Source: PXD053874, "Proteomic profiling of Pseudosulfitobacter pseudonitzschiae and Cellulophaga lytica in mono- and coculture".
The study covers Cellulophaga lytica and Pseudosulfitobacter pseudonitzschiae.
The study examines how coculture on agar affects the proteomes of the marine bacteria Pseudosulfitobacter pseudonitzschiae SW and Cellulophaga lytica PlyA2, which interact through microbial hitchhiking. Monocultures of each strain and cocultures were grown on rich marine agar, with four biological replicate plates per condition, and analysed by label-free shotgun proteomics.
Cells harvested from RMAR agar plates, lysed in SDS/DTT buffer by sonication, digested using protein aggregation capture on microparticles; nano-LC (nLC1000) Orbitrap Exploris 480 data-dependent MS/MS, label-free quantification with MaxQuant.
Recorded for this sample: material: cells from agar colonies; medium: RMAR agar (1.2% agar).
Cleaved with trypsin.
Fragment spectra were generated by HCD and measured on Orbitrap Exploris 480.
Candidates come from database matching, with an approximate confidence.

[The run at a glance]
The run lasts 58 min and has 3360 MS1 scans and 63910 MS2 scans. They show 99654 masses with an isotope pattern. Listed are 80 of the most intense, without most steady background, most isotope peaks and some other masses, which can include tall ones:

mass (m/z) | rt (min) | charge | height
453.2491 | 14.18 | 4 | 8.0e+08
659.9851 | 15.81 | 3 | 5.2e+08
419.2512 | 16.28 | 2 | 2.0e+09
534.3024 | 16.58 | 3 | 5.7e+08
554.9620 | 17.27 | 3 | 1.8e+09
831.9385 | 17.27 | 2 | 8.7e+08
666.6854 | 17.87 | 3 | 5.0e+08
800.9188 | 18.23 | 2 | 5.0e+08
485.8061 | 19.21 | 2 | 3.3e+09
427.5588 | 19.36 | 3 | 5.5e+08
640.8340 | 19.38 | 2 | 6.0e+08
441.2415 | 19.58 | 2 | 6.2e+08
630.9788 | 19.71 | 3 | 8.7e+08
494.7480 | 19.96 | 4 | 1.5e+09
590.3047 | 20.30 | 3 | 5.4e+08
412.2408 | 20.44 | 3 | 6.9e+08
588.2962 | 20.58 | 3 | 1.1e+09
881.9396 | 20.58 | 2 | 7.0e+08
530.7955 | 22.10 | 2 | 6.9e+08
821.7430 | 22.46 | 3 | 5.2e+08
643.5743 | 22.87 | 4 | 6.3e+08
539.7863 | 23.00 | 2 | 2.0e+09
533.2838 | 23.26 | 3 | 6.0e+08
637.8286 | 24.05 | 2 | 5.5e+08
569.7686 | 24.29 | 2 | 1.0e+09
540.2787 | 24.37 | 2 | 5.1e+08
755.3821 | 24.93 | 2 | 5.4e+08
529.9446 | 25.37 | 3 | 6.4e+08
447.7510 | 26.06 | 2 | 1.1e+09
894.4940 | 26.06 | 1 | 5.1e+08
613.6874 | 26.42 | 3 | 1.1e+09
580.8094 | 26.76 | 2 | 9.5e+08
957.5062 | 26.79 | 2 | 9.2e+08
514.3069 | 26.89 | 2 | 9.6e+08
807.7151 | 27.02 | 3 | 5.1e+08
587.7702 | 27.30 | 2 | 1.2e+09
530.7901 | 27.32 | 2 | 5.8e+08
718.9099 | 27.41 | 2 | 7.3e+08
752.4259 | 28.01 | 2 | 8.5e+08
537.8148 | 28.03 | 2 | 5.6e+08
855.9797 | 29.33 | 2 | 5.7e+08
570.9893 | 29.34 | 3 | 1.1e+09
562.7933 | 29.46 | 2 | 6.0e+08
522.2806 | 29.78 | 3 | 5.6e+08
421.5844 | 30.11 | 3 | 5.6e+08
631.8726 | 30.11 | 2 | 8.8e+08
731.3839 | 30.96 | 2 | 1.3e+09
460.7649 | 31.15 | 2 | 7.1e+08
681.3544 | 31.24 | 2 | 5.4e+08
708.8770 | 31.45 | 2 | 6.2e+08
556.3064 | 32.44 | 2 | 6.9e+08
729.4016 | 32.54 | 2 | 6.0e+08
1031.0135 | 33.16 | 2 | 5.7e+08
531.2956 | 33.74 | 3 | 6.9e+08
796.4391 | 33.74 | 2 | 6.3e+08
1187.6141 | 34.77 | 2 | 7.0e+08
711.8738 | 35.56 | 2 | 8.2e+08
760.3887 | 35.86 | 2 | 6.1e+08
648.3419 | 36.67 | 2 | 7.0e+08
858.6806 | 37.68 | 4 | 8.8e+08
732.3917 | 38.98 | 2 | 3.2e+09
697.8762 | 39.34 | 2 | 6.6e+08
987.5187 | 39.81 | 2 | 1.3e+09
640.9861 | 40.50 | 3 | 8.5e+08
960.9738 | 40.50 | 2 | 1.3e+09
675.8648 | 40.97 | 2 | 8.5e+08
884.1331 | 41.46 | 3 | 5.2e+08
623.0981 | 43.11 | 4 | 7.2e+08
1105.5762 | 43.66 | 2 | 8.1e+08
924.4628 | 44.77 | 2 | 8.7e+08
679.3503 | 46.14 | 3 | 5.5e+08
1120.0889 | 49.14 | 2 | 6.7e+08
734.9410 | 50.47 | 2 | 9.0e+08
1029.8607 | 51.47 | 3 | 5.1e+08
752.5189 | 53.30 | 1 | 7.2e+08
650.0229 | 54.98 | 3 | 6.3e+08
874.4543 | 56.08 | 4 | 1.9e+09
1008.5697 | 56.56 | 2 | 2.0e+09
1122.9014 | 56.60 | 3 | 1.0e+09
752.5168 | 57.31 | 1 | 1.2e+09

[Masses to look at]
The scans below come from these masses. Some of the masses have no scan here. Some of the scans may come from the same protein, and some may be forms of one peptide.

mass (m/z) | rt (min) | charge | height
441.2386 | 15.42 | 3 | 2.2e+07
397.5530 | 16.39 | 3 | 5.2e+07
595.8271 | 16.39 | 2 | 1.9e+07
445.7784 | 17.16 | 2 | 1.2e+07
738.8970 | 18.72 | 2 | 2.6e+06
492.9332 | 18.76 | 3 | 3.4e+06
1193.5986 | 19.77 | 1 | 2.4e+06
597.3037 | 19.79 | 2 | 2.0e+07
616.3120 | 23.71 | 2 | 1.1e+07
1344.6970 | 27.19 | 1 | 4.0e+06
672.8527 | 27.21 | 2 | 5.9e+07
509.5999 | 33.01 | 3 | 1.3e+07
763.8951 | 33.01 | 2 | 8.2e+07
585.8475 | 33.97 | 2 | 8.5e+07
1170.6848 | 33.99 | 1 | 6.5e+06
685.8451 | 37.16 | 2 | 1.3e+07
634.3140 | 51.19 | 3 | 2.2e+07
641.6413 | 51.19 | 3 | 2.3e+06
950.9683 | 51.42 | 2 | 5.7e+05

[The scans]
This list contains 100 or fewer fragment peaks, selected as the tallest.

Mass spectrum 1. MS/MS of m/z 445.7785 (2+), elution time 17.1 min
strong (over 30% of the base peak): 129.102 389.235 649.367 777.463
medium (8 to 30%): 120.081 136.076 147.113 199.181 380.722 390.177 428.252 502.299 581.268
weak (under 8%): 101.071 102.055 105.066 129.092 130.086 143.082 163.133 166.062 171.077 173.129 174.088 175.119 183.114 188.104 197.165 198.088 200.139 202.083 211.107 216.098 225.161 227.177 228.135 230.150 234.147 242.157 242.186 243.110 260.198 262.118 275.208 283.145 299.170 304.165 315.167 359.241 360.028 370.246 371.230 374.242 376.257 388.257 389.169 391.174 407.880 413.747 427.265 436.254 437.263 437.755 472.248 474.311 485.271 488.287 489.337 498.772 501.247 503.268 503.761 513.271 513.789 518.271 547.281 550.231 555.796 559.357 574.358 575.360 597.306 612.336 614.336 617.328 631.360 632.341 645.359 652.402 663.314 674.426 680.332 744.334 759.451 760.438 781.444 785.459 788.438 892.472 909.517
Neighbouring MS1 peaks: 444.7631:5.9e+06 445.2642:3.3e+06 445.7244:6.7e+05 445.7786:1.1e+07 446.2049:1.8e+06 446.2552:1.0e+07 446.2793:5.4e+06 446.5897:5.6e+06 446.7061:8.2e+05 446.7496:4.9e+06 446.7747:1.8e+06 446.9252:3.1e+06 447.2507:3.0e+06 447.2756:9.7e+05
What each peak is:
mz,ion
101.071,Imm-Q
120.081,Imm-F
129.102,y1-H2O
130.086,y1-NH3
147.113,y1
225.161,b2-NH3
242.186,b2
243.110,internal NQ
260.198,y2
262.118,internal FN
370.246,y3-H2O
371.230,y3-NH3
380.722,y6-NH3^2+
388.257,y3
389.235,y6^2+
390.177,internal FNQ
437.263,p-NH3^2+
485.271,y4-NH3
502.299,y4
518.271,internal KFNQ
614.336,b5-NH3
631.360,b5
632.341,y5-NH3
649.367,y5
760.438,y6-NH3
777.463,y6
Candidate: IKFNQLK
Probability: 0.98
Protein: Peptidase M14 carboxypeptidase A (Celly_0132, F0RG07)

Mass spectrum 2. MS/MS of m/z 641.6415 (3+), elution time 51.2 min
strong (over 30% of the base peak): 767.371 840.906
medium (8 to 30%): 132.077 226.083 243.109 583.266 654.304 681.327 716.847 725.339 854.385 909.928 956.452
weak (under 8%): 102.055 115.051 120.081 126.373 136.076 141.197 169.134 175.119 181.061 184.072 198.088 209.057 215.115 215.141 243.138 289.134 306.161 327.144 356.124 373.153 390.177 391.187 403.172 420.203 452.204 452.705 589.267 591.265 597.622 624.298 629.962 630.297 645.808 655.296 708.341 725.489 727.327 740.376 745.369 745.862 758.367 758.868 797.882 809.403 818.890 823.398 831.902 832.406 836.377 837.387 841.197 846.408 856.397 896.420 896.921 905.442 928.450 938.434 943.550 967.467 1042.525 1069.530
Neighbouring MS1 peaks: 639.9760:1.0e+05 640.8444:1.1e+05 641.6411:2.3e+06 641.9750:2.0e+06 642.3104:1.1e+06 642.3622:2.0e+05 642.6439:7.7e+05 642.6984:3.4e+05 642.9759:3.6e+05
What each peak is: none
Candidate: not identified

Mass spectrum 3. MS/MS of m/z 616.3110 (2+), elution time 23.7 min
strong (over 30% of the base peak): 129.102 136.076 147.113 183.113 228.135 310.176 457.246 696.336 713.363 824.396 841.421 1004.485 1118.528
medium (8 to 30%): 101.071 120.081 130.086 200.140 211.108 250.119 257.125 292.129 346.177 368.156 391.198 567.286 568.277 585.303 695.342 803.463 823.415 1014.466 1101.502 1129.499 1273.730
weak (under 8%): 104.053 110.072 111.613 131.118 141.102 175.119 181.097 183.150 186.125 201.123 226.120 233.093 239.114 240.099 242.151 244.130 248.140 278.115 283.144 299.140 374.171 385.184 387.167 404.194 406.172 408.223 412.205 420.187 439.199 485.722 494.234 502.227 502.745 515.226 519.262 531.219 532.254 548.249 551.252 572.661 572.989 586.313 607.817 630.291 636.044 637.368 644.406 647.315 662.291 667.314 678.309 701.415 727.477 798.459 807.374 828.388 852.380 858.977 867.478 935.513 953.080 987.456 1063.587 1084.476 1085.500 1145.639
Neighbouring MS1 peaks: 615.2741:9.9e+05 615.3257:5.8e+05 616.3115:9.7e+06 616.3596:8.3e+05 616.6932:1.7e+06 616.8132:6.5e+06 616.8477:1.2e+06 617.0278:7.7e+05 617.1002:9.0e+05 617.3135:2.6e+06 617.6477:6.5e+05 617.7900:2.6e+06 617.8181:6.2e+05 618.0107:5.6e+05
What each peak is:
mz,ion
101.071,Imm-Q
120.081,Imm-F
129.102,y1-H2O
130.086,y1-NH3
136.076,Imm-Y
147.113,y1
200.140,a2
211.108,b2-NH3
228.135,b2
250.119,internal NY-CO
257.125,internal QQ
278.115,internal NY
292.129,internal YQ
310.176,y2
374.171,b3-NH3
385.184,internal QQQ
391.198,b3
404.194,internal QQF
406.172,internal NYQ
420.187,internal YQQ
439.199,internal QFY
457.246,y3
494.234,y7-NH3^2+
502.227,b4-NH3
502.745,y7^2+
519.262,b4
532.254,internal QQQF
548.249,internal YQQQ
551.252,y8-NH3^2+
568.277,y4-NH3
585.303,y4
630.291,b5-NH3
647.315,b5
696.336,y5-NH3
713.363,y5
824.396,y6-NH3
841.421,y6
987.456,y7-NH3
1004.485,y7
1085.500,b8
1101.502,y8-NH3
1118.528,y8
Candidate: LNYQQQFYK
Probability: 0.99
Protein: Peptidase M14 carboxypeptidase A (Celly_0132, F0RG07)

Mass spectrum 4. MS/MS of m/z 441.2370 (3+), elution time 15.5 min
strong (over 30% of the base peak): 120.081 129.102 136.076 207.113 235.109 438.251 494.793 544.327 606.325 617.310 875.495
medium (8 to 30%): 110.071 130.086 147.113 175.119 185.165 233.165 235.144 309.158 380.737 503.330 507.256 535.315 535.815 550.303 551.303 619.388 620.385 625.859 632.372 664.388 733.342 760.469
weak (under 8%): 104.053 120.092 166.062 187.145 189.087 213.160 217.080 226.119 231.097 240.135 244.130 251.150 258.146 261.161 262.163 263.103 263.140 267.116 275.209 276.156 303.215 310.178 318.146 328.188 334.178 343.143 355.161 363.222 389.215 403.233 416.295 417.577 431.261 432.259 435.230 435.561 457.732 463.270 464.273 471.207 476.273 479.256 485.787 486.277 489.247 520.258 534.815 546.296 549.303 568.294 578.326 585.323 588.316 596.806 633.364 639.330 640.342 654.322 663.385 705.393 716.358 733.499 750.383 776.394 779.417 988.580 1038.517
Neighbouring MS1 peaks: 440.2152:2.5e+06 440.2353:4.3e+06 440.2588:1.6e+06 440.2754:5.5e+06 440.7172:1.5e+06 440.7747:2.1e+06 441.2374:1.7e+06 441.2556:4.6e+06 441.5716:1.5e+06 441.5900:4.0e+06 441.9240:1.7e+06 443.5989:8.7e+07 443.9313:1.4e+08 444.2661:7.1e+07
What each peak is:
mz,ion
104.053,Imm-M
120.081,b3-H2O^2+
129.102,y1-H2O
130.086,y1-NH3
136.076,Imm-Y
147.113,y1
240.135,b3-NH3
258.146,y2-NH3
309.158,y5^2+
343.143,internal PMN
389.215,y3
435.230,p-H2O^3+
435.561,p-NH3^3+
489.247,b5-H2O
507.256,b5
520.258,y4
588.316,b6-H2O
606.325,b6
617.310,y5
705.393,b7
Candidate: KGASYVVPMNQK
Probability: 0.99
Protein: Peptidase M14 carboxypeptidase A (Celly_0132, F0RG07)

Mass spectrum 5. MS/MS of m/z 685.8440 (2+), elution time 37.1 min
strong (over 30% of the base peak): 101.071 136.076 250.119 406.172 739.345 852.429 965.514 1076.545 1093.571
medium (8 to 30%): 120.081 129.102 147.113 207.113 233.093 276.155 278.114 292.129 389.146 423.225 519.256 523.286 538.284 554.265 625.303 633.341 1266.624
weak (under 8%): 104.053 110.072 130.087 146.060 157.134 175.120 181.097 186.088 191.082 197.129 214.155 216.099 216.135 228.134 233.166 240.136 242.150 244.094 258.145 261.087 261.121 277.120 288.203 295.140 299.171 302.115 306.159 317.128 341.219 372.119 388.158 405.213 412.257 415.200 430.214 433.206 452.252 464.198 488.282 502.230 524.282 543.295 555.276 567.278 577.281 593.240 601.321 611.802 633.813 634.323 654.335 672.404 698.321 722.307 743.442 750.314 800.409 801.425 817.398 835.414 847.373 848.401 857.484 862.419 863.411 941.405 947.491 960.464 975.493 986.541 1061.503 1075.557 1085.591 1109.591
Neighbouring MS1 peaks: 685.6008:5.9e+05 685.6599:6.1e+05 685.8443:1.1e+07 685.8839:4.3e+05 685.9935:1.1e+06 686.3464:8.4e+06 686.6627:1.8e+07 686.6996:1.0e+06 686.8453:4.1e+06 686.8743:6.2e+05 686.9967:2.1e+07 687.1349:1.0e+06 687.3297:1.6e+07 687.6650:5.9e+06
What each peak is:
mz,ion
101.071,Imm-Q
104.053,Imm-M
120.081,Imm-F
129.102,y1-H2O
130.087,y1-NH3
136.076,Imm-Y
147.113,y1
186.088,internal NA
214.155,internal QL-CO
228.134,internal IN
242.150,internal QL
250.119,a2
258.145,y2-H2O
261.087,b2-NH3
276.155,y2
277.120,internal FE
278.114,b2
292.129,internal YQ
299.171,internal INA
317.128,internal NAM
341.219,internal LIN
388.158,b3-H2O
389.146,b3-NH3
405.213,y3-H2O
406.172,b3
412.257,internal LINA
423.225,y3
430.214,internal INAM
464.198,internal NAMF
502.230,b4-NH3
519.256,b4
538.284,y9-H2O^2+
554.265,y4
625.303,y5
739.345,y6
852.429,y7
965.514,y8
1075.557,y9-H2O
1076.545,y9-NH3
1093.571,y9
Candidate: NYQLINAMFEK
Probability: 0.99
Protein: Peptidase M14 carboxypeptidase A (Celly_0132, F0RG07)

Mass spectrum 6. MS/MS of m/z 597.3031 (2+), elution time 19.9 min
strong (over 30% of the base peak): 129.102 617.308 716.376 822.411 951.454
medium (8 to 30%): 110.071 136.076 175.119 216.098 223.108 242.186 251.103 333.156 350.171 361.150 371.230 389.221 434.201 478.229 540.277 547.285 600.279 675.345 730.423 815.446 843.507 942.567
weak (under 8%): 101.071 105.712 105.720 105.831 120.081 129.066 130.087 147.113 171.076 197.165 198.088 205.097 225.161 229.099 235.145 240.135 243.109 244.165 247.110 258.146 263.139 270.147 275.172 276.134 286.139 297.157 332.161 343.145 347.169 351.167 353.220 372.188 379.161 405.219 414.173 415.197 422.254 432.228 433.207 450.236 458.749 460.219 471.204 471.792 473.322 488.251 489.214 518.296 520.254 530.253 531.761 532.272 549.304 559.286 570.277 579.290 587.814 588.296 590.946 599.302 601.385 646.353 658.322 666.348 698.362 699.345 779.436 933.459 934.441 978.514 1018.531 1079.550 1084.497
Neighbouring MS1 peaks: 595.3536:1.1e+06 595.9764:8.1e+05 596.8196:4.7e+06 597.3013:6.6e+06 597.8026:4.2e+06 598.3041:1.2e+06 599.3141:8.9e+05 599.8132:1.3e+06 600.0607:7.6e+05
Compared with scan 4, this peptide measures about 128.10 Da lighter. The peaks in common include scan 4's y1, y4 and y5. Moved by the same mass: scan 4's b5 to 379.161 (b4 here), b6 to 478.229 (b5 here).
What each peak is:
mz,ion
101.071,a2
129.066,b2
129.102,y1-H2O
130.087,y1-NH3
136.076,Imm-Y
147.113,y1
198.088,b3-H2O
216.098,b3
258.146,y2-NH3
275.172,y2
332.161,internal SYV-H2O
343.145,internal PMN
350.171,internal SYV
351.167,a4
361.150,b4-H2O
372.188,y3-NH3
379.161,b4
450.236,a5
460.219,b5-H2O
471.204,internal PMNQ
478.229,b5
520.254,y4
559.286,b6-H2O
588.296,p-H2O^2+
600.279,y5-NH3
617.308,y5
699.345,y6-NH3
716.376,y6
815.446,y7
978.514,y8
Candidate: GASYVVPMNQK
Probability: 0.99
Protein: Peptidase M14 carboxypeptidase A (Celly_0132, F0RG07)

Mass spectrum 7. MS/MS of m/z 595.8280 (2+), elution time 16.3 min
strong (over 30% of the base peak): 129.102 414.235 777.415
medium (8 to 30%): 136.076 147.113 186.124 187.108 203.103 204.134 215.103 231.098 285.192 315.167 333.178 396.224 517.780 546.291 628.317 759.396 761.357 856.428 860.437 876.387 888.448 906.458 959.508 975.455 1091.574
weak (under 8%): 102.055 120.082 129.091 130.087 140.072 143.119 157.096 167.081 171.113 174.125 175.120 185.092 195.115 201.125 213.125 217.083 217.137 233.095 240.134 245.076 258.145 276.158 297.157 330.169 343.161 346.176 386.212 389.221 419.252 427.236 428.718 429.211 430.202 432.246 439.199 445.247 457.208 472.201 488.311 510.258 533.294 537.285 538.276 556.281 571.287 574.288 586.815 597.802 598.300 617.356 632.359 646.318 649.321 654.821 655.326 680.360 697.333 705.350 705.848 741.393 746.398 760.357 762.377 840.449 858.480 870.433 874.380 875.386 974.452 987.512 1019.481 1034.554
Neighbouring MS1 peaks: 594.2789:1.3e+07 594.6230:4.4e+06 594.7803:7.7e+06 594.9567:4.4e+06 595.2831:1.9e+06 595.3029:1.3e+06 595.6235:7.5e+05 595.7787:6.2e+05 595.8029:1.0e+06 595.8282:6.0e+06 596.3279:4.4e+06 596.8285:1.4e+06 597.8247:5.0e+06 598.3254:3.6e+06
What each peak is:
mz,ion
102.055,Imm-E
120.082,Imm-F
129.102,a2
130.087,y1-NH3
147.113,y1
157.096,b2
186.124,y2-H2O
187.108,y2-NH3
201.125,internal TV
204.134,y2
258.145,y5-H2O^2+
285.192,b3
315.167,y3-H2O
333.178,y3
346.176,internal PFT
396.224,b4-H2O
414.235,b4
432.246,y4
445.247,internal PFTV
517.780,y9^2+
533.294,y5
537.285,y10-H2O^2+
546.291,y10^2+
574.288,internal PFTVE
586.815,p-H2O^2+
680.360,y6
741.393,b7-H2O
777.415,y7
858.480,b8
888.448,y8-H2O
906.458,y8
987.512,b9
1034.554,y9
1091.574,y10
Candidate: VGKEPFTVEGK
Probability: 0.99
Protein: Peptidase M14 carboxypeptidase A (Celly_0132, F0RG07)
Another precursor seems to contribute: TEVNEEVIEK/2 at m/z 595.31, with b2 231.098, y2 276.158, b3 330.169, y4 488.311, y6 746.398, y7 860.437, y8 959.508

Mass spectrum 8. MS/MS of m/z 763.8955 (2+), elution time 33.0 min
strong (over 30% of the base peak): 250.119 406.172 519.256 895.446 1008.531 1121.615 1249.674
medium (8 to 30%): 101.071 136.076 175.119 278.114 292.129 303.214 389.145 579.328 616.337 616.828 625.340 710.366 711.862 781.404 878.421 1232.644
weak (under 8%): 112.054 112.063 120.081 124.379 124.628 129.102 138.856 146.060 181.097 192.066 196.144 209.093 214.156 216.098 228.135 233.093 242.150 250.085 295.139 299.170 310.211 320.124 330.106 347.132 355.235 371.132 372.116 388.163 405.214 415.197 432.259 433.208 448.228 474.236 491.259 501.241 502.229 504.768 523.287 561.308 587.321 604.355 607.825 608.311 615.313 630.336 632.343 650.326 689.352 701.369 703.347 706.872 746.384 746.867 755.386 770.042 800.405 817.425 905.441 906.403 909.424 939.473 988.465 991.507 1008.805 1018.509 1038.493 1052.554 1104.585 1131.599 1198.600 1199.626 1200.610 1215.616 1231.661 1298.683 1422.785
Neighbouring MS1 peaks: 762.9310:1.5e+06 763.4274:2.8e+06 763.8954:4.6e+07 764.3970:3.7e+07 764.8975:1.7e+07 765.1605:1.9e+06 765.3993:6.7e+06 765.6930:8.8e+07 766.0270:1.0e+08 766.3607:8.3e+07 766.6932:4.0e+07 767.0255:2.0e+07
Compared with scan 5, this peptide measures about 156.10 Da heavier. Recurring here: that scan's b2, b3 and b4. Moved by the same mass: scan 5's y1 to 303.214 (y2 here), y2 to 432.259 (y3 here), y3 to 579.328 (y4 here), y4 to 710.366 (y5 here), y5 to 781.404 (y6 here).
What each peak is:
mz,ion
101.071,Imm-Q
120.081,Imm-F
136.076,Imm-Y
175.119,y1
214.156,internal QL-CO
228.135,internal IN
242.150,internal QL
250.119,a2
278.114,b2
292.129,internal YQ
299.170,internal INA
303.214,y2
355.235,internal QLI
388.163,b3-H2O
389.145,b3-NH3
405.214,internal YQL
406.172,b3
432.259,y3
448.228,y7^2+
491.259,a4
501.241,b4-H2O
502.229,b4-NH3
504.768,y8^2+
519.256,b4
561.308,y9^2+
579.328,y4
615.313,b5-NH3
616.337,y10-H2O^2+
616.828,y10-NH3^2+
625.340,y10^2+
632.343,b5
706.872,y11^2+
710.366,y5
746.384,b6
755.386,p-NH3^2+
781.404,y6
817.425,b7
878.421,y7-NH3
895.446,y7
991.507,y8-NH3
1008.531,y8
1104.585,y9-NH3
1121.615,y9
1231.661,y10-H2O
1232.644,y10-NH3
1249.674,y10
Candidate: NYQLINAMFEKR
Probability: 0.99
Protein: Peptidase M14 carboxypeptidase A (Celly_0132, F0RG07)

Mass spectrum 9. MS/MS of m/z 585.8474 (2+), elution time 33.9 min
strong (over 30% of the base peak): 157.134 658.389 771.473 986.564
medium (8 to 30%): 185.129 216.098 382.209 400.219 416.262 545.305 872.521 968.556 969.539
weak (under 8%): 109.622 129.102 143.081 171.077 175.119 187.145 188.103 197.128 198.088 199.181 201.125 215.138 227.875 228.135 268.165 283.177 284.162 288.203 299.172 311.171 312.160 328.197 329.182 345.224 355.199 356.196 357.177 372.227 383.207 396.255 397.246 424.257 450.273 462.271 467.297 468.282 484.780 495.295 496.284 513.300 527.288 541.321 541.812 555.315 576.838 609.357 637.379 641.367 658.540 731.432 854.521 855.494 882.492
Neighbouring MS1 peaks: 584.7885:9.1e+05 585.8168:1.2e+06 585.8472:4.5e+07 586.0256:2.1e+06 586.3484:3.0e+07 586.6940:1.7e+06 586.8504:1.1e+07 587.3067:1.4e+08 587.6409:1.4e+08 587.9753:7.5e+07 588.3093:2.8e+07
What each peak is:
mz,ion
157.134,a2
175.119,y1
185.129,b2
187.145,internal TI-CO
188.103,internal NT-CO
197.128,internal TI-H2O
198.088,internal NT-H2O
215.138,internal TI
216.098,internal NT
228.135,internal LN
288.203,y2
299.172,b3
311.171,internal LNT-H2O
328.197,y3-NH3
329.182,internal LNT
345.224,y3
372.227,a4
382.209,b4-H2O
400.219,b4
416.262,y4
484.780,y9-H2O^2+
495.295,b5-H2O
513.300,b5
541.321,y10-H2O^2+
541.812,y10-NH3^2+
545.305,y5
576.838,p-H2O^2+
609.357,b6-NH3
641.367,y6-NH3
658.389,y6
771.473,y7
855.494,y8-NH3
872.521,y8
968.556,y9-H2O
969.539,y9-NH3
986.564,y9
Candidate: ALNTILEAGLR
Probability: 0.99
Protein: Peptidase M14 carboxypeptidase A (Celly_0132, F0RG07)

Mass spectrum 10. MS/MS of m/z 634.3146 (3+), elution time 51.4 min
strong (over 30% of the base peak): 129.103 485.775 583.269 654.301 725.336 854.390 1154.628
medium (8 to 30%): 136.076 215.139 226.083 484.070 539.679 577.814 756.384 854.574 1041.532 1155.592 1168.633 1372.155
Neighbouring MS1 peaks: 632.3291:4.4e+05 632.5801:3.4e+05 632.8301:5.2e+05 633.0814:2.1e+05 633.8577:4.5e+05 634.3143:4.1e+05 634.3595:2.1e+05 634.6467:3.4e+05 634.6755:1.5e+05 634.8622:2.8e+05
What each peak is:
mz,ion
136.076,Imm-Y
215.139,internal TI
226.083,b2-NH3
583.269,y4
654.301,y5
725.336,y6
756.384,y14^2+
854.390,y7
Candidate: NQFTAALSTIEAAYNMR
Probability: 0.90
Protein: Peptidase M14 carboxypeptidase A (Celly_0132, F0RG07)

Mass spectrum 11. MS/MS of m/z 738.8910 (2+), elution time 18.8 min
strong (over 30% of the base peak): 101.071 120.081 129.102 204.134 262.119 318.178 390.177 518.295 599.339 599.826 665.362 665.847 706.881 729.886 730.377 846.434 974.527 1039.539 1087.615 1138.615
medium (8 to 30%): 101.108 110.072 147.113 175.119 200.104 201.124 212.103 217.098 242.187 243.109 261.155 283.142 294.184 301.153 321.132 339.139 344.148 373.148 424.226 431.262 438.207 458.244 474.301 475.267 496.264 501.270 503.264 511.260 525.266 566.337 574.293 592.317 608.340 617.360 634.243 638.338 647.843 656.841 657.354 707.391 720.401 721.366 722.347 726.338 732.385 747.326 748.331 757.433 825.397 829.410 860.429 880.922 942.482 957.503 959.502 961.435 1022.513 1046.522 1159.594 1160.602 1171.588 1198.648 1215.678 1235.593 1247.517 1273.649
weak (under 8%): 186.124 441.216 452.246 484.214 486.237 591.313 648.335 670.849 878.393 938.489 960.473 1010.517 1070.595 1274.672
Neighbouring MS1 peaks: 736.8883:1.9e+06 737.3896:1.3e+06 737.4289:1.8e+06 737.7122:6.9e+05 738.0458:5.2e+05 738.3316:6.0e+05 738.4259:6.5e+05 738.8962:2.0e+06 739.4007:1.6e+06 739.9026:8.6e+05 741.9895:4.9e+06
What each peak is:
mz,ion
101.071,Imm-Q
101.108,Imm-K
120.081,Imm-F
129.102,y1-H2O
147.113,y1
186.124,y2-H2O
201.124,internal SL
204.134,y2
242.187,internal LK
243.109,internal NQ
262.119,b2
301.153,y3-NH3
318.178,y3
373.148,b3-NH3
390.177,b3
431.262,y4
475.267,a4
486.237,b4-NH3
501.270,y5-NH3
503.264,b4
518.295,y5
599.826,y11-NH3^2+
608.340,y11^2+
617.360,y6
656.841,b12-H2O^2+
665.362,y12^2+
665.847,b12^2+
729.886,p-H2O^2+
730.377,p-NH3^2+
732.385,y7
829.410,y8-NH3
846.434,y8
860.429,b7
942.482,b8-NH3
957.503,y9-NH3
959.502,b8
974.527,y9
1046.522,b9
1070.595,y10-NH3
1087.615,y10
1198.648,y11-NH3
1215.678,y11
1273.649,b11
Candidate: FNQLKNDVSLNGK
Probability: 0.90
Protein: Peptidase M14 carboxypeptidase A (Celly_0132, F0RG07)

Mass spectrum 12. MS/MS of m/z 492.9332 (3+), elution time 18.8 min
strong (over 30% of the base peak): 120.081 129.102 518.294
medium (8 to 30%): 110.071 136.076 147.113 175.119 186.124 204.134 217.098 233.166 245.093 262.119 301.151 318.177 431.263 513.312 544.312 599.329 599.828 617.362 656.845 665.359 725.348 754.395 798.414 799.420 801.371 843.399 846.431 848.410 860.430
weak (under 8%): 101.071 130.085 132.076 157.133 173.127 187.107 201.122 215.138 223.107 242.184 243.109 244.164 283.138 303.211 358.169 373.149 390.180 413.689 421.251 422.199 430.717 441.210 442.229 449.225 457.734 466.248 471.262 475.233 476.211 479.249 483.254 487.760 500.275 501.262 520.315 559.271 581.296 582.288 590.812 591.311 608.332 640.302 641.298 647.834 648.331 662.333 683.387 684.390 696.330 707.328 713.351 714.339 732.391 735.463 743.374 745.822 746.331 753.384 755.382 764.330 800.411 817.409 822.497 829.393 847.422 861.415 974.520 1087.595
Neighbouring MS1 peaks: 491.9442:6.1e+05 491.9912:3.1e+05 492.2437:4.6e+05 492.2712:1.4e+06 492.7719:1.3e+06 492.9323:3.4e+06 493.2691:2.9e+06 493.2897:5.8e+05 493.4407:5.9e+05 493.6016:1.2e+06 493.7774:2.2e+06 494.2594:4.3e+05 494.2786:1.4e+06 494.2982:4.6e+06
The same neutral mass as scan 11, in a different charge state and at about the same time. Shared peaks include scan 11's y4, y5, y6, y7, y8, y9, y11^2+ and y12^2+.
What each peak is:
mz,ion
101.071,Imm-Q
120.081,Imm-F
129.102,y1-H2O
130.085,y1-NH3
147.113,y1
173.127,internal SL-CO
186.124,y2-H2O
187.107,y2-NH3
201.122,internal SL
204.134,y2
242.184,internal LK
243.109,internal NQ
245.093,b2-NH3
262.119,b2
301.151,y3-NH3
318.177,y3
373.149,b3-NH3
390.180,b3
422.199,b7-NH3^2+
430.717,b7^2+
431.263,y4
479.249,y9-NH3^2+
501.262,y5-NH3
518.294,y5
544.312,y10^2+
599.329,y11-H2O^2+
599.828,y11-NH3^2+
608.332,y11^2+
617.362,y6
665.359,y12^2+
732.391,y7
843.399,b7-NH3
846.431,y8
860.430,b7
974.520,y9
Candidate: FNQLKNDVSLNGK
Probability: 0.99
Protein: Peptidase M14 carboxypeptidase A (Celly_0132, F0RG07)

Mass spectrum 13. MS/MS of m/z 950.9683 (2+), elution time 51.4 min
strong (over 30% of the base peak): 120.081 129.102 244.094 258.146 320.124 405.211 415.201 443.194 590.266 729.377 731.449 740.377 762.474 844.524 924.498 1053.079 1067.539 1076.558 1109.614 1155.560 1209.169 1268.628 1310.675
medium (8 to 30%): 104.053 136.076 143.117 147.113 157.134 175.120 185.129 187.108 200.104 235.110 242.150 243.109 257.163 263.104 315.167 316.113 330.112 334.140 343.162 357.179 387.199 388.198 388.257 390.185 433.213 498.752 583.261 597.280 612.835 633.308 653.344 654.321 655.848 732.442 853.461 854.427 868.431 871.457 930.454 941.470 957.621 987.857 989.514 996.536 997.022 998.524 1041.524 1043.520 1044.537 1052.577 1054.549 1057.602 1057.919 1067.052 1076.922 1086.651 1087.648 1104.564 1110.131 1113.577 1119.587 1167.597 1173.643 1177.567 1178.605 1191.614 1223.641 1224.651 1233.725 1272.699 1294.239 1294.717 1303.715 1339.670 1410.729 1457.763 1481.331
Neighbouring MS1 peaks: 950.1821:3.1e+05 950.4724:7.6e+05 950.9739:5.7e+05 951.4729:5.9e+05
What each peak is:
mz,ion
104.053,Imm-M
120.081,Imm-F
136.076,Imm-Y
175.120,y1
243.109,b2
583.261,y4
633.308,b6
1155.560,y10
1268.628,y11
1339.670,y12
1410.729,y13
Candidate: NQFTAALSTIEAAYNMR
Probability: 0.90
Protein: Peptidase M14 carboxypeptidase A (Celly_0132, F0RG07)

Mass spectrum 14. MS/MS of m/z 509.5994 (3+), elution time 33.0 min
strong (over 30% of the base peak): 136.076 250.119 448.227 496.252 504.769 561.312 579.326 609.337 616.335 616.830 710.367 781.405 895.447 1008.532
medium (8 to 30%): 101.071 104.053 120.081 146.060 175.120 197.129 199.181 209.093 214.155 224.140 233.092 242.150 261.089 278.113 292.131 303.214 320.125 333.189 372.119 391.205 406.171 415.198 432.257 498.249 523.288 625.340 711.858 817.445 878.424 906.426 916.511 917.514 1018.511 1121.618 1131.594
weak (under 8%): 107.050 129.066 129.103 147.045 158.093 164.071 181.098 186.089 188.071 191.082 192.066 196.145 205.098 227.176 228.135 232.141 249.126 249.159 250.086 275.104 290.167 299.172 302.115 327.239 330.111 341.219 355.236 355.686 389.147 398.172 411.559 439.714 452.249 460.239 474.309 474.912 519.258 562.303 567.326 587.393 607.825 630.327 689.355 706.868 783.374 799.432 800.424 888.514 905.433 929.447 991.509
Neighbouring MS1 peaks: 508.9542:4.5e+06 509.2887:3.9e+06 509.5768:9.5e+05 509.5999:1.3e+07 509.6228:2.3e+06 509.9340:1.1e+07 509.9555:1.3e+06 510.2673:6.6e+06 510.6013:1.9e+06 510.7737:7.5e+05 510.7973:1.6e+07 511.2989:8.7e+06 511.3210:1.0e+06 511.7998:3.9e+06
The same neutral mass as scan 8, in a different charge state and at about the same time. Shared peaks include scan 8's y7, y7^2+, y8, y8^2+, y9, y9^2+, y10^2+ and y11^2+.
What each peak is:
mz,ion
101.071,Imm-Q
104.053,Imm-M
120.081,Imm-F
136.076,Imm-Y
158.093,y1-NH3
175.120,y1
186.089,internal NA
199.181,internal LI-CO
214.155,internal QL-CO
227.176,internal LI
228.135,internal IN
242.150,internal QL
250.119,a2
261.089,b2-NH3
278.113,b2
290.167,y4^2+
292.131,internal YQ
299.172,internal INA
303.214,y2
341.219,internal LIN
355.236,internal QLI
355.686,y5^2+
389.147,b3-NH3
391.205,y6^2+
406.171,b3
432.257,y3
439.714,y7-NH3^2+
448.227,y7^2+
496.252,y8-NH3^2+
504.769,y8^2+
519.258,b4
561.312,y9^2+
562.303,y4-NH3
579.326,y4
616.335,y10-H2O^2+
616.830,y10-NH3^2+
625.340,y10^2+
706.868,y11^2+
710.367,y5
781.405,y6
878.424,y7-NH3
895.447,y7
991.509,y8-NH3
1008.532,y8
1121.618,y9
Candidate: NYQLINAMFEKR
Probability: 0.99
Protein: Peptidase M14 carboxypeptidase A (Celly_0132, F0RG07)

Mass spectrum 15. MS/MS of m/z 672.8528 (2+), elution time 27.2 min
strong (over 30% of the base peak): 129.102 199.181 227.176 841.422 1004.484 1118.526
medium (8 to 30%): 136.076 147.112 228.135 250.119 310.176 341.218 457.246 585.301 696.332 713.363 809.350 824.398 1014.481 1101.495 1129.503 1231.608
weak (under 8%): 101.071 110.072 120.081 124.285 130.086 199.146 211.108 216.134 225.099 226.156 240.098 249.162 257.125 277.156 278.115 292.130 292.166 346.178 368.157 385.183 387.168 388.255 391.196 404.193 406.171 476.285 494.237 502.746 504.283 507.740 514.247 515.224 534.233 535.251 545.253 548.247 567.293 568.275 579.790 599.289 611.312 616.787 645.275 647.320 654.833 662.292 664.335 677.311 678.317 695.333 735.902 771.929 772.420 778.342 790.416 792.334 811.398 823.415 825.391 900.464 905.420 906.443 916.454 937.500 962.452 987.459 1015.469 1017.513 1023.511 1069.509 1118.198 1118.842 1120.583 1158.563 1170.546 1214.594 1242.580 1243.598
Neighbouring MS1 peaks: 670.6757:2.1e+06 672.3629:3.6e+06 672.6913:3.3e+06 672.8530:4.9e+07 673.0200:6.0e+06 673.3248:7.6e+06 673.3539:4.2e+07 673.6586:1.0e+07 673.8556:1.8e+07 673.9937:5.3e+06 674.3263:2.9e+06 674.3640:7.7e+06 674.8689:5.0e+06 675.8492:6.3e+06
Relative to scan 3, the neutral mass is about 113.08 Da heavier. Recurring here: scan 3's y2, y3, y4, y5, y6, y7, y7^2+ and y8. Moved by the same mass: that scan's b2 to 341.218 (b3 here), b3 to 504.283 (b4 here).
What each peak is:
mz,ion
101.071,Imm-Q
120.081,Imm-F
129.102,y1-H2O
130.086,y1-NH3
136.076,Imm-Y
147.112,y1
199.181,a2
227.176,b2
228.135,internal LN
250.119,internal NY-CO
257.125,internal QQ
278.115,internal NY
292.130,internal YQ
292.166,y2-H2O
310.176,y2
341.218,b3
385.183,internal QQQ
391.196,internal LNY
404.193,internal QQF
406.171,internal NYQ
457.246,y3
476.285,a4
494.237,y7-NH3^2+
502.746,y7^2+
504.283,b4
534.233,internal NYQQ
548.247,internal YQQQ
567.293,y4-H2O
568.275,y4-NH3
585.301,y4
664.335,p-NH3^2+
696.332,y5-NH3
713.363,y5
824.398,y6-NH3
841.422,y6
987.459,y7-NH3
1004.484,y7
1017.513,b8-H2O
1101.495,y8-NH3
1118.526,y8
1214.594,y9-NH3
1231.608,y9
Candidate: ILNYQQQFYK
Probability: 0.99
Protein: Peptidase M14 carboxypeptidase A (Celly_0132, F0RG07)

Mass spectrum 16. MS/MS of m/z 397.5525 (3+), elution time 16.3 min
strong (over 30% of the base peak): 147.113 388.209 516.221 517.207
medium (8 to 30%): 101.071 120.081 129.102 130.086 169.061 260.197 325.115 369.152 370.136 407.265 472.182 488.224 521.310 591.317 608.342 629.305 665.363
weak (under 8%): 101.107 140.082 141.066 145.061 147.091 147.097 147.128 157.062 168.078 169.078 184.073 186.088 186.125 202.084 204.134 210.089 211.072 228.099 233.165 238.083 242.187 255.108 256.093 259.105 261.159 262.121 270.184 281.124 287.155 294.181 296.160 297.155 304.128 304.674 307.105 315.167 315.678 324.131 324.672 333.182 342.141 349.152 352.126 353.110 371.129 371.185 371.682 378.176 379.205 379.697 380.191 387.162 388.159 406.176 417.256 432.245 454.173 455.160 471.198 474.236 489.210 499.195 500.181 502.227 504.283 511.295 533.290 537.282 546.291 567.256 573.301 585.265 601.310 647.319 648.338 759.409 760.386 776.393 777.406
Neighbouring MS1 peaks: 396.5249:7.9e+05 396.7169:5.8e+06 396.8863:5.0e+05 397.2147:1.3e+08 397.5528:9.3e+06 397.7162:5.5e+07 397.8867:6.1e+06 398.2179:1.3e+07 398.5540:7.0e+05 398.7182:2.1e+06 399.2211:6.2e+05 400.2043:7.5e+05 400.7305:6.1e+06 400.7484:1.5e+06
Same neutral mass as scan 7, at another charge and at about the same time. Shared peaks include scan 7's y1, y2, y3, y4, y5, y7 and y10^2+.
What each peak is:
mz,ion
101.107,Imm-K
120.081,Imm-F
129.102,a2
130.086,y1-NH3
147.113,y1
186.125,y2-H2O
204.134,y2
315.167,y3-H2O
333.182,y3
432.245,y4
511.295,b5
533.290,y5
537.282,y10-H2O^2+
546.291,y10^2+
759.409,b7
760.386,y7-NH3
777.406,y7
Candidate: VGKEPFTVEGK
Probability: 0.99
Protein: Peptidase M14 carboxypeptidase A (Celly_0132, F0RG07)
Another precursor seems to contribute: QGSNFLK/2 at m/z 397.21, with b2 186.088, y2 260.197, b4 387.162, y3 407.265, y4 521.310, y5 608.342, b6 647.319, y6 665.363

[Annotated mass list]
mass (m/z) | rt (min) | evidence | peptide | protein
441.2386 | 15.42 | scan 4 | KGASYVVPMNQK | Peptidase M14 carboxypeptidase A (F0RG07)
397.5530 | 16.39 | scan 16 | VGKEPFTVEGK | Peptidase M14 carboxypeptidase A (F0RG07)
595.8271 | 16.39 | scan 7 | VGKEPFTVEGK | Peptidase M14 carboxypeptidase A (F0RG07)
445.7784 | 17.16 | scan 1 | IKFNQLK | Peptidase M14 carboxypeptidase A (F0RG07)
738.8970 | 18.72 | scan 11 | FNQLKNDVSLNGK | Peptidase M14 carboxypeptidase A (F0RG07)
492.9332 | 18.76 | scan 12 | FNQLKNDVSLNGK | Peptidase M14 carboxypeptidase A (F0RG07)
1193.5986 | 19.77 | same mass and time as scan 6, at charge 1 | GASYVVPMNQK | Peptidase M14 carboxypeptidase A (F0RG07)
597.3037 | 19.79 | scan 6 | GASYVVPMNQK | Peptidase M14 carboxypeptidase A (F0RG07)
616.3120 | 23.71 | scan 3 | LNYQQQFYK | Peptidase M14 carboxypeptidase A (F0RG07)
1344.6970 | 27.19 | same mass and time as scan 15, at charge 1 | ILNYQQQFYK | Peptidase M14 carboxypeptidase A (F0RG07)
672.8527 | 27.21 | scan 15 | ILNYQQQFYK | Peptidase M14 carboxypeptidase A (F0RG07)
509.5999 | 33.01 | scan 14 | NYQLINAMFEKR | Peptidase M14 carboxypeptidase A (F0RG07)
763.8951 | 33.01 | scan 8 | NYQLINAMFEKR | Peptidase M14 carboxypeptidase A (F0RG07)
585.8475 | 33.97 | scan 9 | ALNTILEAGLR | Peptidase M14 carboxypeptidase A (F0RG07)
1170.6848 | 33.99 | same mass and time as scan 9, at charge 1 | ALNTILEAGLR | Peptidase M14 carboxypeptidase A (F0RG07)
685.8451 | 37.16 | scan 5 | NYQLINAMFEK | Peptidase M14 carboxypeptidase A (F0RG07)
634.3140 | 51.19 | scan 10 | NQFTAALSTIEAAYNMR | Peptidase M14 carboxypeptidase A (F0RG07)
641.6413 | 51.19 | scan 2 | no label | -
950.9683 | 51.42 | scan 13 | NQFTAALSTIEAAYNMR | Peptidase M14 carboxypeptidase A (F0RG07)

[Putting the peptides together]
- Scans 1, 3, 4, 5, 6, 7, 8, 9, 10, 11, 12, 13, 14, 15 and 16: 11 peptides of Peptidase M14 carboxypeptidase A (Celly_0132, F0RG07). These scans cover residues 349-365, 368-377, 414-428, 432-455, 522-532 and 535-545 of its 838 residues.